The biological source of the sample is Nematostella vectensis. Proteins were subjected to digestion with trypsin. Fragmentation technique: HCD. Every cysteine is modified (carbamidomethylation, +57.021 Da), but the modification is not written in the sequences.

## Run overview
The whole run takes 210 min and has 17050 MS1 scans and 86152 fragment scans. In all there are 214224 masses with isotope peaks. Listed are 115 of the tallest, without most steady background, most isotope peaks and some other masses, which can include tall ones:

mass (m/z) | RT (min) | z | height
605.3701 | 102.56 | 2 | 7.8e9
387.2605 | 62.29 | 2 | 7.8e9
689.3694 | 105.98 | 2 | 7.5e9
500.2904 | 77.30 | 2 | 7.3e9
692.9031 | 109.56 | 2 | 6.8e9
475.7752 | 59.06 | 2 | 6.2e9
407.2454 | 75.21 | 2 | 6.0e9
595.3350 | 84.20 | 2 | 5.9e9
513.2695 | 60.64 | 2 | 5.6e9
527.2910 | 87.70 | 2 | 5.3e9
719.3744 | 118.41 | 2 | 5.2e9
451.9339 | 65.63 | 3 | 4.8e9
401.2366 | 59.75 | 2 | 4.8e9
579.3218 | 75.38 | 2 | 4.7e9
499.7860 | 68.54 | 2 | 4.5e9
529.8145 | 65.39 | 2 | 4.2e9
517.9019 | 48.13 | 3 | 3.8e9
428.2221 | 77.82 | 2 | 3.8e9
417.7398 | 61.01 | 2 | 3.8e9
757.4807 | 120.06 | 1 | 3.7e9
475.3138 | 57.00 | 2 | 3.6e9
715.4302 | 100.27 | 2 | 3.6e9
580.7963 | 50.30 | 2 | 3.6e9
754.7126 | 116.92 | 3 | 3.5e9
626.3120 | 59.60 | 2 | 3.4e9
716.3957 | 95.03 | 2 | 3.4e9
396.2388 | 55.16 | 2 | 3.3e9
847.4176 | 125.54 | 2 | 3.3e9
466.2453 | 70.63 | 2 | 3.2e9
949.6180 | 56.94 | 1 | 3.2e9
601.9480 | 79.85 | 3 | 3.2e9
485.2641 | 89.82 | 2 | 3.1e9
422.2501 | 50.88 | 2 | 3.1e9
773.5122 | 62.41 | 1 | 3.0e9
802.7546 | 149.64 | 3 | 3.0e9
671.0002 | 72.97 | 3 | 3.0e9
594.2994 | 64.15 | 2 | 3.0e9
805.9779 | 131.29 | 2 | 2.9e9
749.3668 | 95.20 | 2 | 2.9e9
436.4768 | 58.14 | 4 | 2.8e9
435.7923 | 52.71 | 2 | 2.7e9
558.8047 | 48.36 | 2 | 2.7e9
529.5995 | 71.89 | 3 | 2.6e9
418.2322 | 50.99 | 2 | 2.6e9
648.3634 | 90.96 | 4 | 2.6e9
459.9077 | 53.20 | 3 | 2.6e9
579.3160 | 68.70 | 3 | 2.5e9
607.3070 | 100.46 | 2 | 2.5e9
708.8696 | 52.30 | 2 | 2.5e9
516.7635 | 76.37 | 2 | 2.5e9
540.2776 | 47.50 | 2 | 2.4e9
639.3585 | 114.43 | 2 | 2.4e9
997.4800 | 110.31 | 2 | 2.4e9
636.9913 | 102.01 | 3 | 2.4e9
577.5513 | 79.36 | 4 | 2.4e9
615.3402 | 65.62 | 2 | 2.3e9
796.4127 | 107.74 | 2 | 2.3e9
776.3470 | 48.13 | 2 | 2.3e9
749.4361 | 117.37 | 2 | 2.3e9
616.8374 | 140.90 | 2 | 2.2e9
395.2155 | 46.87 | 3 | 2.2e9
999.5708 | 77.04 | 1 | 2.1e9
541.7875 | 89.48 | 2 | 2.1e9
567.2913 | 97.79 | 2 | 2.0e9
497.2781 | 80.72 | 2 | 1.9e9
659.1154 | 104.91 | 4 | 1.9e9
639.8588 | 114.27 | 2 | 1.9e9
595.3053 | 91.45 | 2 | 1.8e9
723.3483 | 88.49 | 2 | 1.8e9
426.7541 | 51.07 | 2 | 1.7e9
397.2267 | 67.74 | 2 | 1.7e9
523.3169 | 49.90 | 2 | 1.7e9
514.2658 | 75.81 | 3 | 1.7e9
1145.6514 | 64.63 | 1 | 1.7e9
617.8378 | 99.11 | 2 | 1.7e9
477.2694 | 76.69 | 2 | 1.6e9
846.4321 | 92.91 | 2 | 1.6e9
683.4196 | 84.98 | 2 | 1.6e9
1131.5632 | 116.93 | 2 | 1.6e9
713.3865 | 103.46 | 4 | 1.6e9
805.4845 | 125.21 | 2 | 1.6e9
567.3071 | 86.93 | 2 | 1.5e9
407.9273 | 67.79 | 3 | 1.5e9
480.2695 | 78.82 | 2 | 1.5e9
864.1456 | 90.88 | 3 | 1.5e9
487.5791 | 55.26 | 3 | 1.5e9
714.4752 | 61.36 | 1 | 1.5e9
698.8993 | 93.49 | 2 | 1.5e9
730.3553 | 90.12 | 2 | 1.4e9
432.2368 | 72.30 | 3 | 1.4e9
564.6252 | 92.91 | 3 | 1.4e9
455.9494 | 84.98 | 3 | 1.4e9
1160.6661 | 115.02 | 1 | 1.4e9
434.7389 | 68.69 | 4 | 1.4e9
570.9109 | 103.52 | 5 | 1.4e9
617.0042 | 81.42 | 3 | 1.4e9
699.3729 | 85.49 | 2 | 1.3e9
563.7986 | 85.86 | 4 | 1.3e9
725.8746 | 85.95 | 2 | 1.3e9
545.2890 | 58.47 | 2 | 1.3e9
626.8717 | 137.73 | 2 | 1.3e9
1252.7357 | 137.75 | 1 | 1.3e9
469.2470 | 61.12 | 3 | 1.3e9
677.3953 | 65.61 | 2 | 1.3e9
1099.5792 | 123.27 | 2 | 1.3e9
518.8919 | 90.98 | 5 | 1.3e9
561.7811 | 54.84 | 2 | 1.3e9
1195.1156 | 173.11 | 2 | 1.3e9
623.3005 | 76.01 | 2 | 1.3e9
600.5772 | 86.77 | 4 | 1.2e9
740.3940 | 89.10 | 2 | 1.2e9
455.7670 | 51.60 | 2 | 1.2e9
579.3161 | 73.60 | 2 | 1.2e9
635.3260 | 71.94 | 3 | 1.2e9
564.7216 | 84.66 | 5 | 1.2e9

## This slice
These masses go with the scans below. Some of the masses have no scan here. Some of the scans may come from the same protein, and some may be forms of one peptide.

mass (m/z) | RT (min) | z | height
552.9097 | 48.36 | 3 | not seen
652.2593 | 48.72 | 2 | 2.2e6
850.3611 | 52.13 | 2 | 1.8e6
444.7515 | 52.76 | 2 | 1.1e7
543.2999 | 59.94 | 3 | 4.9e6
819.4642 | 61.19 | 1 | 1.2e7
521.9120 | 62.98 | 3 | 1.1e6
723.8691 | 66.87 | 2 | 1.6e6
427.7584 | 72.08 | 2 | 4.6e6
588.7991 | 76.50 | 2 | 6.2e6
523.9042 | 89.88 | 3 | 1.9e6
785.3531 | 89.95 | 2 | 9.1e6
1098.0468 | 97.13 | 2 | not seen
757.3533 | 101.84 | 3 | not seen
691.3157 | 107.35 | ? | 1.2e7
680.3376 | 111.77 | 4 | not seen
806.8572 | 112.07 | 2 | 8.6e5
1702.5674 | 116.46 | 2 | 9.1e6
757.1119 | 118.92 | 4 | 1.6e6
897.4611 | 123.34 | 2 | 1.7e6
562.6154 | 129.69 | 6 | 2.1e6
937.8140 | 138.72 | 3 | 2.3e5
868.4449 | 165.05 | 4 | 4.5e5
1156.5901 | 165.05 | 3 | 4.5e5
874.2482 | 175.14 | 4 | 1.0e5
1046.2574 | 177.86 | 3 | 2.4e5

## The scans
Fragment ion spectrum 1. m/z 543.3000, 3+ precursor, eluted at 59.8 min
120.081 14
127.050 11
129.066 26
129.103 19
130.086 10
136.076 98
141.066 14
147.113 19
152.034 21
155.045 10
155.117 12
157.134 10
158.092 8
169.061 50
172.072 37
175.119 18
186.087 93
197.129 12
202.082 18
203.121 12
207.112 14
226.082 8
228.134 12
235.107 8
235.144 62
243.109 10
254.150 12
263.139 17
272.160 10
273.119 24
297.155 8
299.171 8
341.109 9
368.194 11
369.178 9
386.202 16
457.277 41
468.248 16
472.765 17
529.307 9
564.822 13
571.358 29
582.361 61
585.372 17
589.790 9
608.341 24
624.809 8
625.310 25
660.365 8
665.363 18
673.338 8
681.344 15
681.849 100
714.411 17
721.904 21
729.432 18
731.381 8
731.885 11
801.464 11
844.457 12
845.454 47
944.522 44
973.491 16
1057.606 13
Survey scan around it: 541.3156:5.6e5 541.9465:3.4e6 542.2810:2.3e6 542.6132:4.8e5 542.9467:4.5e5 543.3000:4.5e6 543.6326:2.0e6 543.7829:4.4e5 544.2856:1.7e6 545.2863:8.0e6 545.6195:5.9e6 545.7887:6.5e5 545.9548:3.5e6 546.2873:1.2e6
Interpretation: GQLNSAIVMEKPNVK - 0.99
From: vesicle-fusing ATPase (NEMVEDRAFT_v1g245819, A7SK75)
Peak assignments:
- y1-H2O, 129.10
- y1-NH3, 130.09
- y1, 147.11
- a2, 158.09
- b2-NH3, 169.06
- b2, 186.09
- internal SAI-H2O, 254.15
- internal SAI, 272.16
- internal NSA, 273.12
- b3, 299.17
- internal LNSA, 386.20
- y4, 457.28
- y8++, 472.77
- y9++, 529.31
- y10++, 564.82
- y5, 585.37
- y11++, 608.34
- y12++, 665.36
- y6, 714.41
- y13++, 721.90
- y7, 845.45
- y8, 944.52
- y9, 1057.61

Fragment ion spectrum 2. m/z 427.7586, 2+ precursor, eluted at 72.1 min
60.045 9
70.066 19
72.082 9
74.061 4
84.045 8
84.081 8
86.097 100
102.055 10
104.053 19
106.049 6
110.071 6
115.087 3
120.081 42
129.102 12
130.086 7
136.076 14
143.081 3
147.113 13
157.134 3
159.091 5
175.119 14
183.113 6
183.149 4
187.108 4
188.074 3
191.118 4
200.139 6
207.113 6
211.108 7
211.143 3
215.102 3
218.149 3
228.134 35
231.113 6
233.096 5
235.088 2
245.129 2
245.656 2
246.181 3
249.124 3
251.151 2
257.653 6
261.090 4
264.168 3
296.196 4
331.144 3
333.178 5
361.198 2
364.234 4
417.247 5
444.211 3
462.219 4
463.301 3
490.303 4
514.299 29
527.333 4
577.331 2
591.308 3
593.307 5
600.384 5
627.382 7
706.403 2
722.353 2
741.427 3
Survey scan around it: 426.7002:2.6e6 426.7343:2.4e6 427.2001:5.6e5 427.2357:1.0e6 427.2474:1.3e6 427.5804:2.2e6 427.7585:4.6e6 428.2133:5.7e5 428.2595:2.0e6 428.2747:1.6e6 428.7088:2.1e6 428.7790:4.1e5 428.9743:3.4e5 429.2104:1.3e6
Interpretation: LNLPLER - 0.99
From: Pyridoxal phosphate homeostasis protein (NEMVEDRAFT_v1g178404, A7RIJ0)
Peak assignments:
- immonium P, 70.07
- immonium E-H2O, 84.05
- immonium L/I, 86.10
- immonium E, 102.06
- y1, 175.12
- internal LP-CO, 183.15
- a2, 200.14
- b2-NH3, 211.11
- internal LP, 211.14
- b2, 228.13
- y4++, 257.65
- y3, 417.25
- y4, 514.30
- y5, 627.38
- y6, 741.43

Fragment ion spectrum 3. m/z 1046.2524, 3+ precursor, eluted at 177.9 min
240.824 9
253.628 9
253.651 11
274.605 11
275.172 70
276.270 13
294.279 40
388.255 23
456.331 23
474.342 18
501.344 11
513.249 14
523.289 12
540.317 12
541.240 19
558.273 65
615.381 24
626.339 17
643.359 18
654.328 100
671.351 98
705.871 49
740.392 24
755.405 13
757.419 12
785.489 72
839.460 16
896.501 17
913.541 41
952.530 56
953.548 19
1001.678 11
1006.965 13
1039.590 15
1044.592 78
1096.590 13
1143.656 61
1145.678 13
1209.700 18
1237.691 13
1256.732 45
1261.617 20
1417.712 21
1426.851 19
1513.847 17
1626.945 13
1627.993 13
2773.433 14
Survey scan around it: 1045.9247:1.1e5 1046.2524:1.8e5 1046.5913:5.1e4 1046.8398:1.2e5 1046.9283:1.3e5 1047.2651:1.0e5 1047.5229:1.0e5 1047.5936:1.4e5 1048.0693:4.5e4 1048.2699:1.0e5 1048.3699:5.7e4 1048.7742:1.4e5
Interpretation: AMAGNIIPAIATTNAVISGIIVMQGLNILAGK selected as M+1 - 0.80; else AMAGNIIPAIATTN[Deamidated]AVISGIIVMQGLNILAGK - 0.10
From: SUMO-activating enzyme subunit (NEMVEDRAFT_v1g161397, A7RPW5)
Peak assignments, taking the likeliest candidate:
- y3, 275.17
- y4, 388.26
- y5, 501.34
- b6-NH3, 541.24
- b6, 558.27
- y6, 615.38
- a7, 643.36
- b7-NH3, 654.33
- b7, 671.35
- y8, 785.49
- b9, 839.46
- y9, 913.54
- b10, 952.53
- y10, 1044.59
- y11, 1143.66
- y12, 1256.73
- y14, 1426.85
- y15, 1513.85
- y16, 1626.95

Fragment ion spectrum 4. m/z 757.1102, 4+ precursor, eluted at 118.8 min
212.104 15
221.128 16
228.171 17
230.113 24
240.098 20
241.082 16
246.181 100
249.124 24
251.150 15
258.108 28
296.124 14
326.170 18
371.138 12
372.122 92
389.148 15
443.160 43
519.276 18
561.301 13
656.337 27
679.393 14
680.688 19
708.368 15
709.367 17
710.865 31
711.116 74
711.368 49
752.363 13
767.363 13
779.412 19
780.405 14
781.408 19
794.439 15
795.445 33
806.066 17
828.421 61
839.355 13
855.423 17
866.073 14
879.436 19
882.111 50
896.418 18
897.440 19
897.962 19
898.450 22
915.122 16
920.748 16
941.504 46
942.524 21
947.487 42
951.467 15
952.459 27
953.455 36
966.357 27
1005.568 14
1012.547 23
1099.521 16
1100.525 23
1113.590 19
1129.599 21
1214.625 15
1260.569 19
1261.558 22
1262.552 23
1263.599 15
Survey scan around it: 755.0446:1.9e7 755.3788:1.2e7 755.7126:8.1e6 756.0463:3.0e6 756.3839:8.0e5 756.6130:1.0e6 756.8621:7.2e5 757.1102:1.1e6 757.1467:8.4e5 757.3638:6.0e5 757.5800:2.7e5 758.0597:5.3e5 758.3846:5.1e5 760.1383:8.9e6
Interpretation: QEMAFFDDPFHTTGALTTALATHASDVK selected as M+3 - 0.90
From: ABC-type xenobiotic transporter (NEMVEDRAFT_v1g237874, A7RFK3)
Peak assignments:
- y2-H2O, 228.17
- a2, 230.11
- b2-H2O, 240.10
- b2-NH3, 241.08
- y2, 246.18
- b2, 258.11
- b3-H2O, 371.14
- b3-NH3, 372.12
- b3, 389.15
- b4-NH3, 443.16
- y5, 519.28
- y6, 656.34
- y23+++, 806.07
- y8, 828.42
- b15-H2O++, 839.36
- y18++, 897.96
- y9, 941.50
- b8-H2O, 966.36
- y10, 1012.55
- y11, 1113.59
- y12, 1214.63

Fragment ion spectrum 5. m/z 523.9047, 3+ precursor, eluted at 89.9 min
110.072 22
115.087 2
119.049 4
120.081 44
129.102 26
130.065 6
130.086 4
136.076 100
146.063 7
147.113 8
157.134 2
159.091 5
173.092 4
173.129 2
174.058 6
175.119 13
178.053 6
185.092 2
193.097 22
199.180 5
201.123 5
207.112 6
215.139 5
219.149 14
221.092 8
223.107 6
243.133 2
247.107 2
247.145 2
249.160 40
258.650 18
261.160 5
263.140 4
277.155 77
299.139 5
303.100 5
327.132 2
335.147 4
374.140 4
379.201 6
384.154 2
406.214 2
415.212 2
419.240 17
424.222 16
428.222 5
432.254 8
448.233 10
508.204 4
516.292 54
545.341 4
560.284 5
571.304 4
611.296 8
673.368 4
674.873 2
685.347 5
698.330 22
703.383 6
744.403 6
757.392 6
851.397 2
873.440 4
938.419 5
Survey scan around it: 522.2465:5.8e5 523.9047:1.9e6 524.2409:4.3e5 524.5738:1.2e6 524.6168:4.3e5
Interpretation: GYYYTAGYDPPFR - 0.99
From: Heme-binding protein 1 (NEMVEDRAFT_v1g111050, A7SAG2)
Peak assignments:
- immonium F, 120.08
- immonium Y, 136.08
- y1, 175.12
- a2, 193.10
- b2, 221.09
- y4++, 258.65
- b3, 384.15
- y3, 419.24
- y4, 516.29
- y7, 851.40

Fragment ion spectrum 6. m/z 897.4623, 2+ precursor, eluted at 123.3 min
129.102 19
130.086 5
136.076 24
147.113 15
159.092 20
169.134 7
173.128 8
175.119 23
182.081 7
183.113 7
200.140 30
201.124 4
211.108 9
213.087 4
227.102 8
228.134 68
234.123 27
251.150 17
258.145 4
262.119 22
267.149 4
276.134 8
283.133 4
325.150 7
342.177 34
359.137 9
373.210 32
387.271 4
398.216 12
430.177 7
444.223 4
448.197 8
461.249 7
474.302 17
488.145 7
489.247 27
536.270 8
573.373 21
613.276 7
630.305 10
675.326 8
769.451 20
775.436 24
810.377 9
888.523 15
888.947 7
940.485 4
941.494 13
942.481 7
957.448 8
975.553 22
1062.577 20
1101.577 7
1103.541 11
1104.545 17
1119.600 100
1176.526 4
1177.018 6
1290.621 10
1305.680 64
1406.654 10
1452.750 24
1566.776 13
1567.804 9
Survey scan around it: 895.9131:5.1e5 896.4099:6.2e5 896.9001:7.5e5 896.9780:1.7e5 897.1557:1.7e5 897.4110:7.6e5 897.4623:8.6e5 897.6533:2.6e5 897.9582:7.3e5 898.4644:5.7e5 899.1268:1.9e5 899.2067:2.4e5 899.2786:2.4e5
Interpretation: NLNFWGSSLSDVSLVR - 0.99
From: Uncharacterized protein (NEMVEDRAFT_v1g236584, A7RRY6)
Peak assignments:
- immonium W, 159.09
- internal SL-CO, 173.13
- y1, 175.12
- internal SL-H2O, 183.11
- a2, 200.14
- internal SL, 201.12
- b2-NH3, 211.11
- b2, 228.13
- b3-NH3, 325.15
- b3, 342.18
- y3, 387.27
- internal NFW, 448.20
- a4, 461.25
- y4, 474.30
- b4, 489.25
- y5, 573.37
- b5, 675.33
- y7, 775.44
- y8, 888.52
- precursor-NH3++, 888.95
- y9, 975.55
- y10, 1062.58
- y11, 1119.60
- y12, 1305.68
- y13, 1452.75
Likely also present: NFKEYQFFQPDCDLGGGAHCIVFMWYPEK (4+), giving y1 147.11, b2 262.12, y3 373.21, y4 536.27, b6 810.38, b7 957.45

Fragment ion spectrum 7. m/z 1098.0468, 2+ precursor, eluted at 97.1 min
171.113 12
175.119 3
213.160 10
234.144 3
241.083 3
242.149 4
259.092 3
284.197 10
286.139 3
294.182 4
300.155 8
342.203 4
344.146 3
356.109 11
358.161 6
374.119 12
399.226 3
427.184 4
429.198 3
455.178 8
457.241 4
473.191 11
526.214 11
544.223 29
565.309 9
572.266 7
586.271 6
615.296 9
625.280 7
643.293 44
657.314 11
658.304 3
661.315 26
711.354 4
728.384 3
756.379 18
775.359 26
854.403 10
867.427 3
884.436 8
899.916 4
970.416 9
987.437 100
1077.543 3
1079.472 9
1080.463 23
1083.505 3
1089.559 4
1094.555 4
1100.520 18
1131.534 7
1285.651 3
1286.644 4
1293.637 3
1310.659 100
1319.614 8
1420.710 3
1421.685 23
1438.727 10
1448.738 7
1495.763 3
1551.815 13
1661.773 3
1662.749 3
Interpretation: IVAIHDNITSPEYGIDYFK - 0.90
From: SUMO-activating enzyme subunit (NEMVEDRAFT_v1g161397, A7RPW5)
Peak assignments:
- b2, 213.16
- b3, 284.20
- y2, 294.18
- y3, 457.24
- y4, 572.27
- y15++, 899.92
- precursor-NH3++, 1089.56
- y9, 1131.53
- y11, 1319.61
- y14, 1661.77

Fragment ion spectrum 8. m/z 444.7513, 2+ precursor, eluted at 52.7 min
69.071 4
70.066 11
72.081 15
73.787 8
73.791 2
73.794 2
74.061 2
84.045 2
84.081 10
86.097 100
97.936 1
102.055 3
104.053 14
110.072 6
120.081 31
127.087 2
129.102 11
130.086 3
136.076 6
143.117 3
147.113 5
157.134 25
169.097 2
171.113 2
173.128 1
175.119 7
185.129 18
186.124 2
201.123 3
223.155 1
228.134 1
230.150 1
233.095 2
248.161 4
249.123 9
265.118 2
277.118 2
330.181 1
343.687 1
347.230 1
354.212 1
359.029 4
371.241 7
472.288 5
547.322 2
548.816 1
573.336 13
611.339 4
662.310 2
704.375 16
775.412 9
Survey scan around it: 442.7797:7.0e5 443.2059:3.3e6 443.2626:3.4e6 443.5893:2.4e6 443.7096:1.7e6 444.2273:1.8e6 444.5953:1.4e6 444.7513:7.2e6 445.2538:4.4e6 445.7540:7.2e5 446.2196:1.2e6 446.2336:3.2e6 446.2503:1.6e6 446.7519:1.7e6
Interpretation: IAMTTPVR - 0.99
From: Heme-binding protein 1 (NEMVEDRAFT_v1g111050, A7SAG2)
Peak assignments:
- immonium P, 70.07
- immonium V, 72.08
- immonium T, 74.06
- immonium L/I, 86.10
- immonium M, 104.05
- a2, 157.13
- y1, 175.12
- b2, 185.13
- y4-NH3++, 228.13
- internal MT, 233.10
- y6-H2O++, 343.69
- y3-NH3, 354.21
- y3, 371.24
- y4, 472.29
- y5, 573.34
- y6, 704.38
- y7, 775.41

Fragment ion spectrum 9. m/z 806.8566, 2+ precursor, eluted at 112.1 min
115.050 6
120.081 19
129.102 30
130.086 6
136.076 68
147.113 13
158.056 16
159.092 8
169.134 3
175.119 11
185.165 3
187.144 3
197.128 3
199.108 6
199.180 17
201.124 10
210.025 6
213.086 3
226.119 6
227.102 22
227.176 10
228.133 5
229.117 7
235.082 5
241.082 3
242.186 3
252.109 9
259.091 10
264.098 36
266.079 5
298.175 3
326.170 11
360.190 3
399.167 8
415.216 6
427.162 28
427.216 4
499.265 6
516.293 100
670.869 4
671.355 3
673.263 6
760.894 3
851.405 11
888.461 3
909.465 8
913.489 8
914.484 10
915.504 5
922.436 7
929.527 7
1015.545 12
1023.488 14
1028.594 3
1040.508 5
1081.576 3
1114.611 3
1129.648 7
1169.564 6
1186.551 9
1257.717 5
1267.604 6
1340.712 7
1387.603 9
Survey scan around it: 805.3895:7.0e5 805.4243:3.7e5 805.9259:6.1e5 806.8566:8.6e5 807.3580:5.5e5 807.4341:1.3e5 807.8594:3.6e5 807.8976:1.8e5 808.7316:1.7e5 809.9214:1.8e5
Compared with scan 5, this peptide measures about 43.01 Da heavier. Shared peaks include scan 5's y1, y4 and y7. Shifted by that mass: scan 5's b2 to 264.10, b3 to 427.16.
Interpretation: [Carbamyl]-GYYYTAGYDPPFR - 0.85
From: Heme-binding protein 1 (NEMVEDRAFT_v1g111050, A7SAG2)
Peak assignments:
- immonium F, 120.08
- immonium Y, 136.08
- y1, 175.12
- internal DP, 213.09
- b2, 264.10
- a3, 399.17
- b3, 427.16
- y4-NH3, 499.27
- y4, 516.29
- b5-H2O, 673.26
- y7, 851.41
- y8, 922.44
- y9, 1023.49
- y10, 1186.55

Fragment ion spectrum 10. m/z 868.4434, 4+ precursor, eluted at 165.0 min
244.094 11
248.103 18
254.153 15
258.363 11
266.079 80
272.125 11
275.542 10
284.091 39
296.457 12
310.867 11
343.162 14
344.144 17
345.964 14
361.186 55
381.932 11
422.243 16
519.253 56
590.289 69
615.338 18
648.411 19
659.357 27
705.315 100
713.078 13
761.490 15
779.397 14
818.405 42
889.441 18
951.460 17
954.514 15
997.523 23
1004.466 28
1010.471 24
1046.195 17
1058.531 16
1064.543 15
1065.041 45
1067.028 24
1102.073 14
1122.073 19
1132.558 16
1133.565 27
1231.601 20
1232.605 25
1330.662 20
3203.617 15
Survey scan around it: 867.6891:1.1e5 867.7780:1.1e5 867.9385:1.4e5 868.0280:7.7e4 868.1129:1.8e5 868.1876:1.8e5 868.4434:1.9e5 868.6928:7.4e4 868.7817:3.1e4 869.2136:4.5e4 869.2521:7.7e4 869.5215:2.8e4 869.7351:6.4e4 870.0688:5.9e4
Interpretation: NPPILLLDEATSALDTESEKVVQDALDAASEGR selected as M+3 - 0.90
From: ABC-type xenobiotic transporter (NEMVEDRAFT_v1g237874, A7RFK3)
Peak assignments:
- internal QD, 244.09
- internal VQD, 343.16
- y3, 361.19
- b4, 422.24
- y5, 519.25
- y6, 590.29
- b6, 648.41
- y7, 705.32
- b7, 761.49
- y8, 818.41
- y9, 889.44
- y10, 1004.47
- y19++, 1010.47
- y20++, 1067.03
- y12, 1231.60
- y12 M+1, 1232.61
- y13, 1330.66

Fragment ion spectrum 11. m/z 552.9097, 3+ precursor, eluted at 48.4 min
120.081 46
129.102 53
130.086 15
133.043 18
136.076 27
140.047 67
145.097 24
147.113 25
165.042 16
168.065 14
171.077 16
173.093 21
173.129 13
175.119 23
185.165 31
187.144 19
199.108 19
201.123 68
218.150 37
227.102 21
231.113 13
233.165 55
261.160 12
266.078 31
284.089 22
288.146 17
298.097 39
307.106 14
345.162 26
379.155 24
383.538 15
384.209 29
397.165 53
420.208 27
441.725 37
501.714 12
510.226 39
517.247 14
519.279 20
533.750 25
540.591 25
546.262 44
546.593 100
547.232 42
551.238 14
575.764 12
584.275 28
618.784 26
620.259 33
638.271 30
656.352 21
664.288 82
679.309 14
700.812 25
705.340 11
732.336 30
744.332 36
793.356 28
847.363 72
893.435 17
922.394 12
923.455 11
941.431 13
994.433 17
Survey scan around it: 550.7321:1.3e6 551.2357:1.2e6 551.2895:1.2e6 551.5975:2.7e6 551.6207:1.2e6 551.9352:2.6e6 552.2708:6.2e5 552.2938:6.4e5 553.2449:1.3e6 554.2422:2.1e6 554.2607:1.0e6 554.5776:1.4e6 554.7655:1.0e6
Interpretation: HCVPGSPENCVSDAK - 0.99
From: EGF-like domain-containing protein (NEMVEDRAFT_v1g232062, A7RNR1)
Peak assignments:
- y1-H2O, 129.10
- y1-NH3, 130.09
- immonium C(cam), 133.04
- y1, 147.11
- y2-NH3, 201.12
- y2, 218.15
- b2, 298.10
- b3-H2O, 379.16
- b3, 397.17
- y4, 420.21
- y9-NH3++, 501.71
- y9++, 510.23
- y5, 519.28
- precursor-NH3+++, 547.23
- b5, 551.24
- b6-H2O, 620.26
- b6, 638.27
- y6, 679.31
- y7, 793.36
- y8, 922.39

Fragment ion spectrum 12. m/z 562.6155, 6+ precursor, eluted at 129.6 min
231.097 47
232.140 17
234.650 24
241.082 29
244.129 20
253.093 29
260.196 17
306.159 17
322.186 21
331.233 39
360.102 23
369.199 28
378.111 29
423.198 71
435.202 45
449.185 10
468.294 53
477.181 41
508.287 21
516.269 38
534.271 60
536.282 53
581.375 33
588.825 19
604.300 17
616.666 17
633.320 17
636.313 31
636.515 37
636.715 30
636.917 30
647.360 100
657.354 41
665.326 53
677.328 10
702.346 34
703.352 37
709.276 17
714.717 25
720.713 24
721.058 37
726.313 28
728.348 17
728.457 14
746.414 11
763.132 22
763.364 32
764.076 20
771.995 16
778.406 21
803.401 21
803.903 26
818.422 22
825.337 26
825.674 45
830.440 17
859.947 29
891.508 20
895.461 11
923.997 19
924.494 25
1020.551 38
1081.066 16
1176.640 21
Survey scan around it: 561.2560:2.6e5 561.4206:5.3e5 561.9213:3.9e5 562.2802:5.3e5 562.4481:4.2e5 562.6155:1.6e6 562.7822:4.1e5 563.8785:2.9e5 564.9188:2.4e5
Interpretation: ATEEDKAGNYEEALKLYEHGVEYFLHAIK selected as M+3 - 0.85
From: vesicle-fusing ATPase (NEMVEDRAFT_v1g245819, A7SK75)
Peak assignments:
- y4++, 234.65
- y2, 260.20
- internal LHA, 322.19
- y3, 331.23
- internal EHGV, 423.20
- y4, 468.29
- y5, 581.38
- y10++, 588.83
- y11++, 657.35
- y18+++, 720.71
- y13++, 803.40
- y13++ M+1, 803.90
- y14++, 859.95
- y7, 891.51
- y15++, 924.00
- y15++ M+1, 924.49
- y8, 1020.55
- y10, 1176.64

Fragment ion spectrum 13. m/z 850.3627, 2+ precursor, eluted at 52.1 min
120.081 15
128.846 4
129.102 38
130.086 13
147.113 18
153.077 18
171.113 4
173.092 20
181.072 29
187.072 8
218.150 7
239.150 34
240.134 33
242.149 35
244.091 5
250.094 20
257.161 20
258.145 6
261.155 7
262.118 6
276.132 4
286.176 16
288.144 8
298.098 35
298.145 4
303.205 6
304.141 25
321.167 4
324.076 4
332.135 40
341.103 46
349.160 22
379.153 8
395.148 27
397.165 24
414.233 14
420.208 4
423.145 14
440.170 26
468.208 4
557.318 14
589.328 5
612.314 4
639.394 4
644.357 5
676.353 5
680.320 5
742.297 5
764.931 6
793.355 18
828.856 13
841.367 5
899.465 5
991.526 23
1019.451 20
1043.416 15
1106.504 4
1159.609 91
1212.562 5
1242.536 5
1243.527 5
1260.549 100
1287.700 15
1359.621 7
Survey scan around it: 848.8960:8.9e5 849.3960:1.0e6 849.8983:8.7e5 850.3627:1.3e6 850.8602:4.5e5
Compared with scan 11, this peptide measures about 43.00 Da heavier. Recurring here: that scan's y1, y2, y4 and y7. Shifted by that mass: that scan's b2 to 341.10, b3 to 440.17.
Interpretation: [Carbamyl]-HCVPGSPENCVSDAK - 0.90
From: EGF-like domain-containing protein (NEMVEDRAFT_v1g232062, A7RNR1)
Peak assignments:
- y1-H2O, 129.10
- y1-NH3, 130.09
- y1, 147.11
- a1, 153.08
- b1, 181.07
- y2, 218.15
- b2, 341.10
- y4, 420.21
- b3, 440.17
- internal PGSPE, 468.21
- y13++, 680.32
- y7, 793.36
- y9, 1019.45
- y12-H2O, 1242.54
- y12-NH3, 1243.53
- y12, 1260.55
- y13, 1359.62

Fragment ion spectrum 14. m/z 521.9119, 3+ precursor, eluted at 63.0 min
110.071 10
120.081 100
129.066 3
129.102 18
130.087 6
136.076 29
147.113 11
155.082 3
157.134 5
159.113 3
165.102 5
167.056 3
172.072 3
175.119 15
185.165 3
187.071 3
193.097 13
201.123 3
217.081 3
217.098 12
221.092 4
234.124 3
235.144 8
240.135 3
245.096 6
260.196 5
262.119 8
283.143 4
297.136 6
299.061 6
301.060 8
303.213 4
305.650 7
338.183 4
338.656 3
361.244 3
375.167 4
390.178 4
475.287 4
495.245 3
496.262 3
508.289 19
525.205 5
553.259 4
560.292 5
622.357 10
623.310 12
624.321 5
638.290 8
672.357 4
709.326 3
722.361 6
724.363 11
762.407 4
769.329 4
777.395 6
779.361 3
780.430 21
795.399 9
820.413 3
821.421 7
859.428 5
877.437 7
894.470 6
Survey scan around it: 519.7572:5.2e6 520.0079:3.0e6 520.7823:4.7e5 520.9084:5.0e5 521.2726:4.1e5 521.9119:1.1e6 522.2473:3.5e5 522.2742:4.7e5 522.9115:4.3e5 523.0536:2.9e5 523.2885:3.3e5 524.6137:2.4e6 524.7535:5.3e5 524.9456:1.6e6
Interpretation: GSHNELMATDGLYR - 0.99
From: ABC-type xenobiotic transporter (NEMVEDRAFT_v1g237874, A7RFK3)
Peak assignments:
- immonium H, 110.07
- immonium Y, 136.08
- y1, 175.12
- y2, 338.18
- y4, 508.29
- b5, 525.21
- y5, 623.31
- b6, 638.29
- y6, 724.36
- b7, 769.33
- y7-H2O, 777.40
- y7, 795.40

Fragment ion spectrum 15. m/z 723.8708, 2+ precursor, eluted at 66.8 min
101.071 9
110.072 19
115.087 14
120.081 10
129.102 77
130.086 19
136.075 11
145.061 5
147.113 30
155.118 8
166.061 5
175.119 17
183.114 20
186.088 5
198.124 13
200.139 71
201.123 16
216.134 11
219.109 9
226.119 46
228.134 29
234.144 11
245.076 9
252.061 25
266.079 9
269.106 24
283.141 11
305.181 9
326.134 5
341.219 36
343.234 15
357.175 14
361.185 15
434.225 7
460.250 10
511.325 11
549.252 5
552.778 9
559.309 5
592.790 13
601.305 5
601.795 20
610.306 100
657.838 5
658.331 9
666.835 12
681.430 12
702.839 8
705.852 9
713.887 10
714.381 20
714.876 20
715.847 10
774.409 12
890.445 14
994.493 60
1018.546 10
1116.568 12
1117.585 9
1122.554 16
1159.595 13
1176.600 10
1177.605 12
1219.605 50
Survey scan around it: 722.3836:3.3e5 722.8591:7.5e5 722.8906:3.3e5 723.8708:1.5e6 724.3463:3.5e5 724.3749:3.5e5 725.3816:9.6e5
Interpretation: NLPQGYNTVVGER - 0.99
From: ABC-type xenobiotic transporter (NEMVEDRAFT_v1g237874, A7RFK3)
Peak assignments:
- immonium Q, 101.07
- immonium Y, 136.08
- y1, 175.12
- internal TV-H2O, 183.11
- internal QG, 186.09
- internal PQ-CO, 198.12
- a2, 200.14
- internal TV, 201.12
- internal PQ, 226.12
- b2, 228.13
- internal PQG, 283.14
- y3, 361.19
- y4, 460.25
- y10-H2O++, 552.78
- y11-H2O++, 601.31
- y11-NH3++, 601.80
- y11++, 610.31
- y12-H2O++, 657.84
- y12-NH3++, 658.33
- y7, 774.41
- y9, 994.49
- y10, 1122.55
- y11, 1219.61

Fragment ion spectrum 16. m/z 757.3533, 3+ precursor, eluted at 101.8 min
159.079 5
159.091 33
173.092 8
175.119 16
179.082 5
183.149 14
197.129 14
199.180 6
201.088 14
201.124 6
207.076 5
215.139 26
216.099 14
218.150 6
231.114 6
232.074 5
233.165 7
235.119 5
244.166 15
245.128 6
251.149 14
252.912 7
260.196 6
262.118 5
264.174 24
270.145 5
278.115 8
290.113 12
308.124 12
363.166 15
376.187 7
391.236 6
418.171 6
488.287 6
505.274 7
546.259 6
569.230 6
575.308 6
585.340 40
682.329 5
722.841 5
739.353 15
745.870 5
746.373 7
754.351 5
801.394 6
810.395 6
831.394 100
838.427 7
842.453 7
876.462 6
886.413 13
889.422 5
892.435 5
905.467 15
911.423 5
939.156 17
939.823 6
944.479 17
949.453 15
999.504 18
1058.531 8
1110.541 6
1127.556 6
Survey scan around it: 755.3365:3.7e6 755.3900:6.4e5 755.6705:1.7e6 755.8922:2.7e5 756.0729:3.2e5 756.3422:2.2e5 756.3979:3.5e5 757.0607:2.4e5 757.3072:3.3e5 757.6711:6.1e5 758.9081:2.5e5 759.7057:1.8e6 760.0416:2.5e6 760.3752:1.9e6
Interpretation: ELEDYEMEGDEKLLDLEAK selected as M+1 - 0.65
From: Tropomyosin (NEMVEDRAFT_v1g184098, A7S0C0), if the peptide is right
Peak assignments:
- y2-NH3, 201.12
- a2, 215.14
- y2, 218.15
- y5, 575.31
- y13++, 745.87
- y13++ M+1, 746.37
- y14-H2O++, 801.39
- y14++, 810.40
- y16++, 949.45

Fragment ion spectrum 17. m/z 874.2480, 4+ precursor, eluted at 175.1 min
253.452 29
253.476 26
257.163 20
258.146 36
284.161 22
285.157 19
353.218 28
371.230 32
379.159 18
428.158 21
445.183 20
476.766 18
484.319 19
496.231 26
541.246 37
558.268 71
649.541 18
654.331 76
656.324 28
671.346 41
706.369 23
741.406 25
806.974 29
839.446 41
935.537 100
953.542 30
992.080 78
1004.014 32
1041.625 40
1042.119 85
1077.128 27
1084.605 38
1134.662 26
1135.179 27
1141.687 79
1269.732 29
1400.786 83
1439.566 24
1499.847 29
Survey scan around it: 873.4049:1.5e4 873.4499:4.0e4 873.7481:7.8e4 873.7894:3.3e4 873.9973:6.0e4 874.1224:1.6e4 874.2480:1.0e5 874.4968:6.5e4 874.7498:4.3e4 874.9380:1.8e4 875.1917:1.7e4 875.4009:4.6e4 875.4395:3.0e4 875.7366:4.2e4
Interpretation: AMAGNIIPAIATTNAVISGIIVMQGLNILAGKLDK selected as M+2 - 0.75; else AMAGNIIPAIATTN[Deamidated]AVISGIIVMQGLNILAGKLDK selected as M+1 - 0.15
From: SUMO-activating enzyme subunit (NEMVEDRAFT_v1g161397, A7RPW5)
Peak assignments, taking the likeliest candidate:
- internal PAIA, 353.22
- b5-NH3, 428.16
- b5, 445.18
- b6-NH3, 541.25
- b6, 558.27
- b7-NH3, 654.33
- b7, 671.35
- y15++, 806.97
- b9, 839.45
- y18++, 935.54
- y19++, 992.08
- y20++, 1041.63
- y20++ M+1, 1042.12
- y21++, 1077.13
- y11, 1141.69
- y12, 1269.73
- y13, 1400.79
- y14, 1499.85

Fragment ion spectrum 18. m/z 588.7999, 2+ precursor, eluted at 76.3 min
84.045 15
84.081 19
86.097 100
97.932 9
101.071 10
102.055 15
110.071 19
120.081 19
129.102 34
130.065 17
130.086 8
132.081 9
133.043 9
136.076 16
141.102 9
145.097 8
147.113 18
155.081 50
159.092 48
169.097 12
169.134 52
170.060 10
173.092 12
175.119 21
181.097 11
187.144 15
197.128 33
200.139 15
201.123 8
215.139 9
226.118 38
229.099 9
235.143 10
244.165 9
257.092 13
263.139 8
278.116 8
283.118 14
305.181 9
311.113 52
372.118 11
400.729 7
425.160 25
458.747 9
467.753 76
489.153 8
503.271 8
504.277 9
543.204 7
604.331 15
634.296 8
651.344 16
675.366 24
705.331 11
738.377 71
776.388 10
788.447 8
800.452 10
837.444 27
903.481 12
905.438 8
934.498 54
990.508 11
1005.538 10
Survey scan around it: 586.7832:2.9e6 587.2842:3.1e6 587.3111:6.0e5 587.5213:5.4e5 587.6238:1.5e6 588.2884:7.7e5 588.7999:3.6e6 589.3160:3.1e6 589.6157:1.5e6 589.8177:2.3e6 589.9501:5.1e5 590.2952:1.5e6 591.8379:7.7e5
Interpretation: WSDIAGLESAK - 0.99
From: vesicle-fusing ATPase (NEMVEDRAFT_v1g245819, A7SK75)
Peak assignments:
- immonium E-H2O, 84.05
- immonium K-NH3, 84.08
- immonium L/I, 86.10
- immonium E, 102.06
- y1-H2O, 129.10
- y1-NH3, 130.09
- y1, 147.11
- immonium W, 159.09
- y2-H2O, 200.14
- y2-NH3, 201.12
- y3, 305.18
- y6, 604.33
- y7, 675.37
- y8, 788.45
- y9, 903.48
- y10, 990.51

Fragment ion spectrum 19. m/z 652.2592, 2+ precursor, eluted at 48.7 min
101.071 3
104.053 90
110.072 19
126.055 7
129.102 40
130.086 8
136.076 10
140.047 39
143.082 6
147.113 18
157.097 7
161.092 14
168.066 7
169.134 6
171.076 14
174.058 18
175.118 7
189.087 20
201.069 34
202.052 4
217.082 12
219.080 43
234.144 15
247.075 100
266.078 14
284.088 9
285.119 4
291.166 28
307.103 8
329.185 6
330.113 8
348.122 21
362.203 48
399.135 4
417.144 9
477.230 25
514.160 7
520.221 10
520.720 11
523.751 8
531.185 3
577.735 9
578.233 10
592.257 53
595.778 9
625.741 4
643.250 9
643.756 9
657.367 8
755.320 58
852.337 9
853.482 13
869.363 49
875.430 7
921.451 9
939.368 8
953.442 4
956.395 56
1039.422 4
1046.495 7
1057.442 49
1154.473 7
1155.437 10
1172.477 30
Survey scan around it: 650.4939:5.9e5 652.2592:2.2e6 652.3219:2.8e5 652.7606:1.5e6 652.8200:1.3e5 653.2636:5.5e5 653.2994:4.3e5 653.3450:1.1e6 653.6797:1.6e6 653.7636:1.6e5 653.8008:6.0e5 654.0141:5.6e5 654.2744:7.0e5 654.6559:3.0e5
Interpretation: MDTSNYDDAGSK - 0.99
From: Heme-binding protein 1 (NEMVEDRAFT_v1g111050, A7SAG2)
Peak assignments:
- immonium M, 104.05
- y1-H2O, 129.10
- y1-NH3, 130.09
- immonium Y, 136.08
- y1, 147.11
- internal TS-CO, 161.09
- internal TS-H2O, 171.08
- internal TS, 189.09
- internal DT, 217.08
- a2, 219.08
- y2, 234.14
- b2, 247.08
- y3, 291.17
- b3-H2O, 330.11
- b3, 348.12
- y4, 362.20
- b4-H2O, 417.14
- y5, 477.23
- y10-H2O++, 520.22
- y10-H2O++ M+1, 520.72
- b5-H2O, 531.19
- y11-H2O++, 577.74
- y11-H2O++ M+1, 578.23
- y6, 592.26
- precursor-H2O++, 643.25
- precursor-H2O++ M+1, 643.76
- y7, 755.32
- y8-NH3, 852.34
- y8, 869.36
- y9-NH3, 939.37
- y9, 956.40
- y10, 1057.44
- y11-NH3, 1155.44
- y11, 1172.48

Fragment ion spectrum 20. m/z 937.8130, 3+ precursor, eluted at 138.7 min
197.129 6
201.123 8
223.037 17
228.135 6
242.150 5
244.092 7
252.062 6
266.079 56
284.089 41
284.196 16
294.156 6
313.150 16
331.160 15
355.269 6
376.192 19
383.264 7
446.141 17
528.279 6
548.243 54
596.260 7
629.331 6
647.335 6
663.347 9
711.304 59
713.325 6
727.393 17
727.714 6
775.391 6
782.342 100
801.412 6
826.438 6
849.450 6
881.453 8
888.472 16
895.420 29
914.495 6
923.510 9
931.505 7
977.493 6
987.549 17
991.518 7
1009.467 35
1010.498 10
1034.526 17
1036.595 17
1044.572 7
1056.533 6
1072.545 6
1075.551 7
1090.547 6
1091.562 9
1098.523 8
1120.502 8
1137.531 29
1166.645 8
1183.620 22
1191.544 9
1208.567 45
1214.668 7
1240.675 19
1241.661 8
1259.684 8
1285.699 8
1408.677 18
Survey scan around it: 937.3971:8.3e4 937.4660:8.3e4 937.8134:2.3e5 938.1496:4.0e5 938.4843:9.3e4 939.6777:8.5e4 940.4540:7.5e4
Interpretation: IGIVSQEPVLFGYSIAQNIAYGDNSR - 0.99
From: ABC-type xenobiotic transporter (NEMVEDRAFT_v1g237874, A7RFK3)
Peak assignments:
- internal PV, 197.13
- internal SI, 201.12
- internal NI, 228.14
- b3, 284.20
- a4, 355.27
- y3, 376.19
- b4, 383.26
- y5, 548.24
- y6, 711.30
- b7, 727.39
- y7, 782.34
- y8, 895.42
- b9, 923.51
- y9, 1009.47
- y19-NH3++, 1034.53
- b10, 1036.60
- y20-H2O++, 1098.52
- y10-NH3, 1120.50
- y10, 1137.53
- b11-NH3, 1166.65
- y11-NH3, 1191.54
- y11, 1208.57
- b12, 1240.68
- y13, 1408.68

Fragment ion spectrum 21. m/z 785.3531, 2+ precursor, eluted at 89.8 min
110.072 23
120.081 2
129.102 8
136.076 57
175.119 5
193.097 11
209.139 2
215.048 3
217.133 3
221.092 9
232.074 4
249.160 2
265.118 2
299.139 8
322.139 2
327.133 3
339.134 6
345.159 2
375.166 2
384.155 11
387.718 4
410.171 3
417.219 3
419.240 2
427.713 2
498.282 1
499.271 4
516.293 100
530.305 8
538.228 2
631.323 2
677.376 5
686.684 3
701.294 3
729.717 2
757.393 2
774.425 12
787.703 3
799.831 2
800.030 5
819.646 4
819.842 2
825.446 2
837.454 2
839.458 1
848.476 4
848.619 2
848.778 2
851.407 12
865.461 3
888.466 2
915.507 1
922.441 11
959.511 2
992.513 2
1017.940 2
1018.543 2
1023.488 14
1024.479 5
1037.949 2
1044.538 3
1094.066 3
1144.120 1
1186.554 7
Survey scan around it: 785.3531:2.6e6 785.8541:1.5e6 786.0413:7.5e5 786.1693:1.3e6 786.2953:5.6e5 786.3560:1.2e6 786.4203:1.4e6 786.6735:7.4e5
The same neutral mass as scan 5, in a different charge state and at about the same time. Shared peaks include scan 5's b2, b3, y1, y3, y4 and y7.
Interpretation: GYYYTAGYDPPFR - 0.99
From: Heme-binding protein 1 (NEMVEDRAFT_v1g111050, A7SAG2)
Peak assignments:
- immonium F, 120.08
- immonium Y, 136.08
- y1, 175.12
- a2, 193.10
- b2, 221.09
- internal YT, 265.12
- internal YY-CO, 299.14
- internal YY, 327.13
- b3, 384.16
- y3, 419.24
- y4-H2O, 498.28
- y4-NH3, 499.27
- y4, 516.29
- y5, 631.32
- b6-H2O, 701.29
- y7, 851.41
- y8, 922.44
- y9, 1023.49
- y10, 1186.55

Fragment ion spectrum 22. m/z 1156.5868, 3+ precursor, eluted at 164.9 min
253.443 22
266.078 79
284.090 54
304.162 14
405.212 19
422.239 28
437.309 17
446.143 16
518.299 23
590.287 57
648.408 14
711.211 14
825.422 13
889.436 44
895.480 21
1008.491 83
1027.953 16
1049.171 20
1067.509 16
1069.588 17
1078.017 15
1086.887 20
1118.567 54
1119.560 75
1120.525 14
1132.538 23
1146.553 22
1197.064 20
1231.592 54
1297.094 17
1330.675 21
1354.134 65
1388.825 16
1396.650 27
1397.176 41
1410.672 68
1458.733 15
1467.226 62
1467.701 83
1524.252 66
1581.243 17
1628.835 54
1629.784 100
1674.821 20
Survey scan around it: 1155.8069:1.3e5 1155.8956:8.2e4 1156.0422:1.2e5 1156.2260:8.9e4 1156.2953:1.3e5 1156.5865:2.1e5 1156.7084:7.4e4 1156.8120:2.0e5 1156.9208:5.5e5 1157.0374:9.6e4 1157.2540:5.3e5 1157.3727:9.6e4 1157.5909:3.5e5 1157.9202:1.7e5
Interpretation: NPPILLLDEATSALDTESEKVVQDALDAASEGR - 0.90
From: ABC-type xenobiotic transporter (NEMVEDRAFT_v1g237874, A7RFK3)
Peak assignments:
- b4-NH3, 405.21
- b4, 422.24
- internal PILL, 437.31
- b5-NH3, 518.30
- y6, 590.29
- b6, 648.41
- y9, 889.44
- y32+++, 1118.57
- y11, 1132.54
- y12, 1231.59
- y13, 1330.68
- y26++, 1354.13
- y27++, 1410.67
- y14, 1458.73
- y28++, 1467.23
- y31++, 1628.84
- y16, 1674.82

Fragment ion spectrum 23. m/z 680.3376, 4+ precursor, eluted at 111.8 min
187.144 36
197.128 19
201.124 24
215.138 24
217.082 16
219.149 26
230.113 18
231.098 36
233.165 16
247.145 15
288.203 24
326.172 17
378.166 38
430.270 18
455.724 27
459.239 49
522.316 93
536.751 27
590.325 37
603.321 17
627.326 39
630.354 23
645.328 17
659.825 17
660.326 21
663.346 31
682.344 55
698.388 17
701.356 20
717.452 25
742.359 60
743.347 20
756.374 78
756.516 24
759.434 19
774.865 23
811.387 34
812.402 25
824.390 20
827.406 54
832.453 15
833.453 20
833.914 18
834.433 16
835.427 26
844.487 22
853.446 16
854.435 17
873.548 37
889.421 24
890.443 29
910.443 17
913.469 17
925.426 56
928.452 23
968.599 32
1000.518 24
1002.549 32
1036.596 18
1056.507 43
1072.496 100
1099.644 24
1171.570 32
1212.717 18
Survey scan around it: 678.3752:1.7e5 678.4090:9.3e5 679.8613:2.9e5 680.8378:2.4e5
Interpretation: KGCLPAEATQLTEFVFNECPHLR selected as M+1 - 0.99
From: Pyridoxal phosphate homeostasis protein (NEMVEDRAFT_v1g178404, A7RIJ0)
Peak assignments:
- internal LT-CO, 187.14
- internal LT-H2O, 197.13
- internal LT, 215.14
- internal FV-CO, 219.15
- internal TQ, 230.11
- internal TE, 231.10
- internal FV, 247.15
- y2, 288.20
- internal TEF, 378.17
- b9-H2O++, 455.72
- b4, 459.24
- y4, 522.32
- y8++, 536.75
- b6, 627.33
- y10++, 659.83
- y10++ M+1, 660.33
- y5, 682.34
- b7, 756.37
- y12++, 774.87
- y6, 811.39
- b8, 827.41
- b9-H2O, 910.44
- y7, 925.43
- b9, 928.45
- b10, 1056.51
- y8, 1072.50
- y9, 1171.57

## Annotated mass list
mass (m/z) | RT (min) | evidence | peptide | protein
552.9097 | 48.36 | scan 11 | HCVPGSPENCVSDAK | EGF-like domain-containing protein (A7RNR1)
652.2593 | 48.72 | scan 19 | MDTSNYDDAGSK | Heme-binding protein 1 (A7SAG2)
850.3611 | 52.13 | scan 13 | [Carbamyl]-HCVPGSPENCVSDAK | EGF-like domain-containing protein (A7RNR1)
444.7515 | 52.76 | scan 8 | IAMTTPVR | Heme-binding protein 1 (A7SAG2)
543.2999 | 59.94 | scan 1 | GQLNSAIVMEKPNVK | vesicle-fusing ATPase (A7SK75)
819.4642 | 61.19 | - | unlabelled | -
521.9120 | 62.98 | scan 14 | GSHNELMATDGLYR | ABC-type xenobiotic transporter (A7RFK3)
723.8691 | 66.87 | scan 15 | NLPQGYNTVVGER | ABC-type xenobiotic transporter (A7RFK3)
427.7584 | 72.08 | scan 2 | LNLPLER | Pyridoxal phosphate homeostasis protein (A7RIJ0)
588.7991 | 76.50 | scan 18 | WSDIAGLESAK | vesicle-fusing ATPase (A7SK75)
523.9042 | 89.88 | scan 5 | GYYYTAGYDPPFR | Heme-binding protein 1 (A7SAG2)
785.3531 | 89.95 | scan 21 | GYYYTAGYDPPFR | Heme-binding protein 1 (A7SAG2)
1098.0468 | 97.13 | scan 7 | IVAIHDNITSPEYGIDYFK | SUMO-activating enzyme subunit (A7RPW5)
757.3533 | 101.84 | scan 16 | ELEDYEMEGDEKLLDLEAK selected as M+1 (uncertain) | Tropomyosin (A7S0C0), if the peptide is right
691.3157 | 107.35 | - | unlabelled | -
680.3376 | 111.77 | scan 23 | KGCLPAEATQLTEFVFNECPHLR selected as M+1 | Pyridoxal phosphate homeostasis protein (A7RIJ0)
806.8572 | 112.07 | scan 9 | [Carbamyl]-GYYYTAGYDPPFR | Heme-binding protein 1 (A7SAG2)
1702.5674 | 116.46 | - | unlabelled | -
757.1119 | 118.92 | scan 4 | QEMAFFDDPFHTTGALTTALATHASDVK selected as M+3 | ABC-type xenobiotic transporter (A7RFK3)
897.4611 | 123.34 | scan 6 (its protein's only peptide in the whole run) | NLNFWGSSLSDVSLVR | Uncharacterized protein (A7RRY6) (rests on one peptide)
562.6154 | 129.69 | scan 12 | ATEEDKAGNYEEALKLYEHGVEYFLHAIK selected as M+3 | vesicle-fusing ATPase (A7SK75)
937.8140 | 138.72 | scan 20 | IGIVSQEPVLFGYSIAQNIAYGDNSR | ABC-type xenobiotic transporter (A7RFK3)
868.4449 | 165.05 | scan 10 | NPPILLLDEATSALDTESEKVVQDALDAASEGR selected as M+3 | ABC-type xenobiotic transporter (A7RFK3)
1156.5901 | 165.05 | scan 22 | NPPILLLDEATSALDTESEKVVQDALDAASEGR | ABC-type xenobiotic transporter (A7RFK3)
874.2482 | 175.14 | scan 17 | AMAGNIIPAIATTNAVISGIIVMQGLNILAGKLDK selected as M+2 (uncertain) | SUMO-activating enzyme subunit (A7RPW5)
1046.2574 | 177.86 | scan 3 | AMAGNIIPAIATTNAVISGIIVMQGLNILAGK selected as M+1 (uncertain) | SUMO-activating enzyme subunit (A7RPW5)

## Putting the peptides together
- Scans 1, 12 and 18: 3 peptides of vesicle-fusing ATPase (NEMVEDRAFT_v1g245819, A7SK75). These scans cover residues 16-44 and 116-141 of its 442 residues.
- Scans 2 and 23: 2 peptides of Pyridoxal phosphate homeostasis protein (NEMVEDRAFT_v1g178404, A7RIJ0). These scans cover residues 146-168 and 205-211 of its 297 residues.
- Scans 3, 7 and 17: 3 peptides of SUMO-activating enzyme subunit (NEMVEDRAFT_v1g161397, A7RPW5). These scans cover residues 95-113 and 379-413 of its 624 residues.
- Scans 4, 10, 14, 15, 20 and 22: 5 peptides of ABC-type xenobiotic transporter (NEMVEDRAFT_v1g237874, A7RFK3). These scans cover residues 405-417, 500-513, 637-664, 950-975 and 1030-1062 of its 1118 residues.
- Scans 5, 8, 9, 19 and 21: 3 peptides of Heme-binding protein 1 (NEMVEDRAFT_v1g111050, A7SAG2). These scans cover residues 28-39, 58-65 and 146-158 of its 174 residues.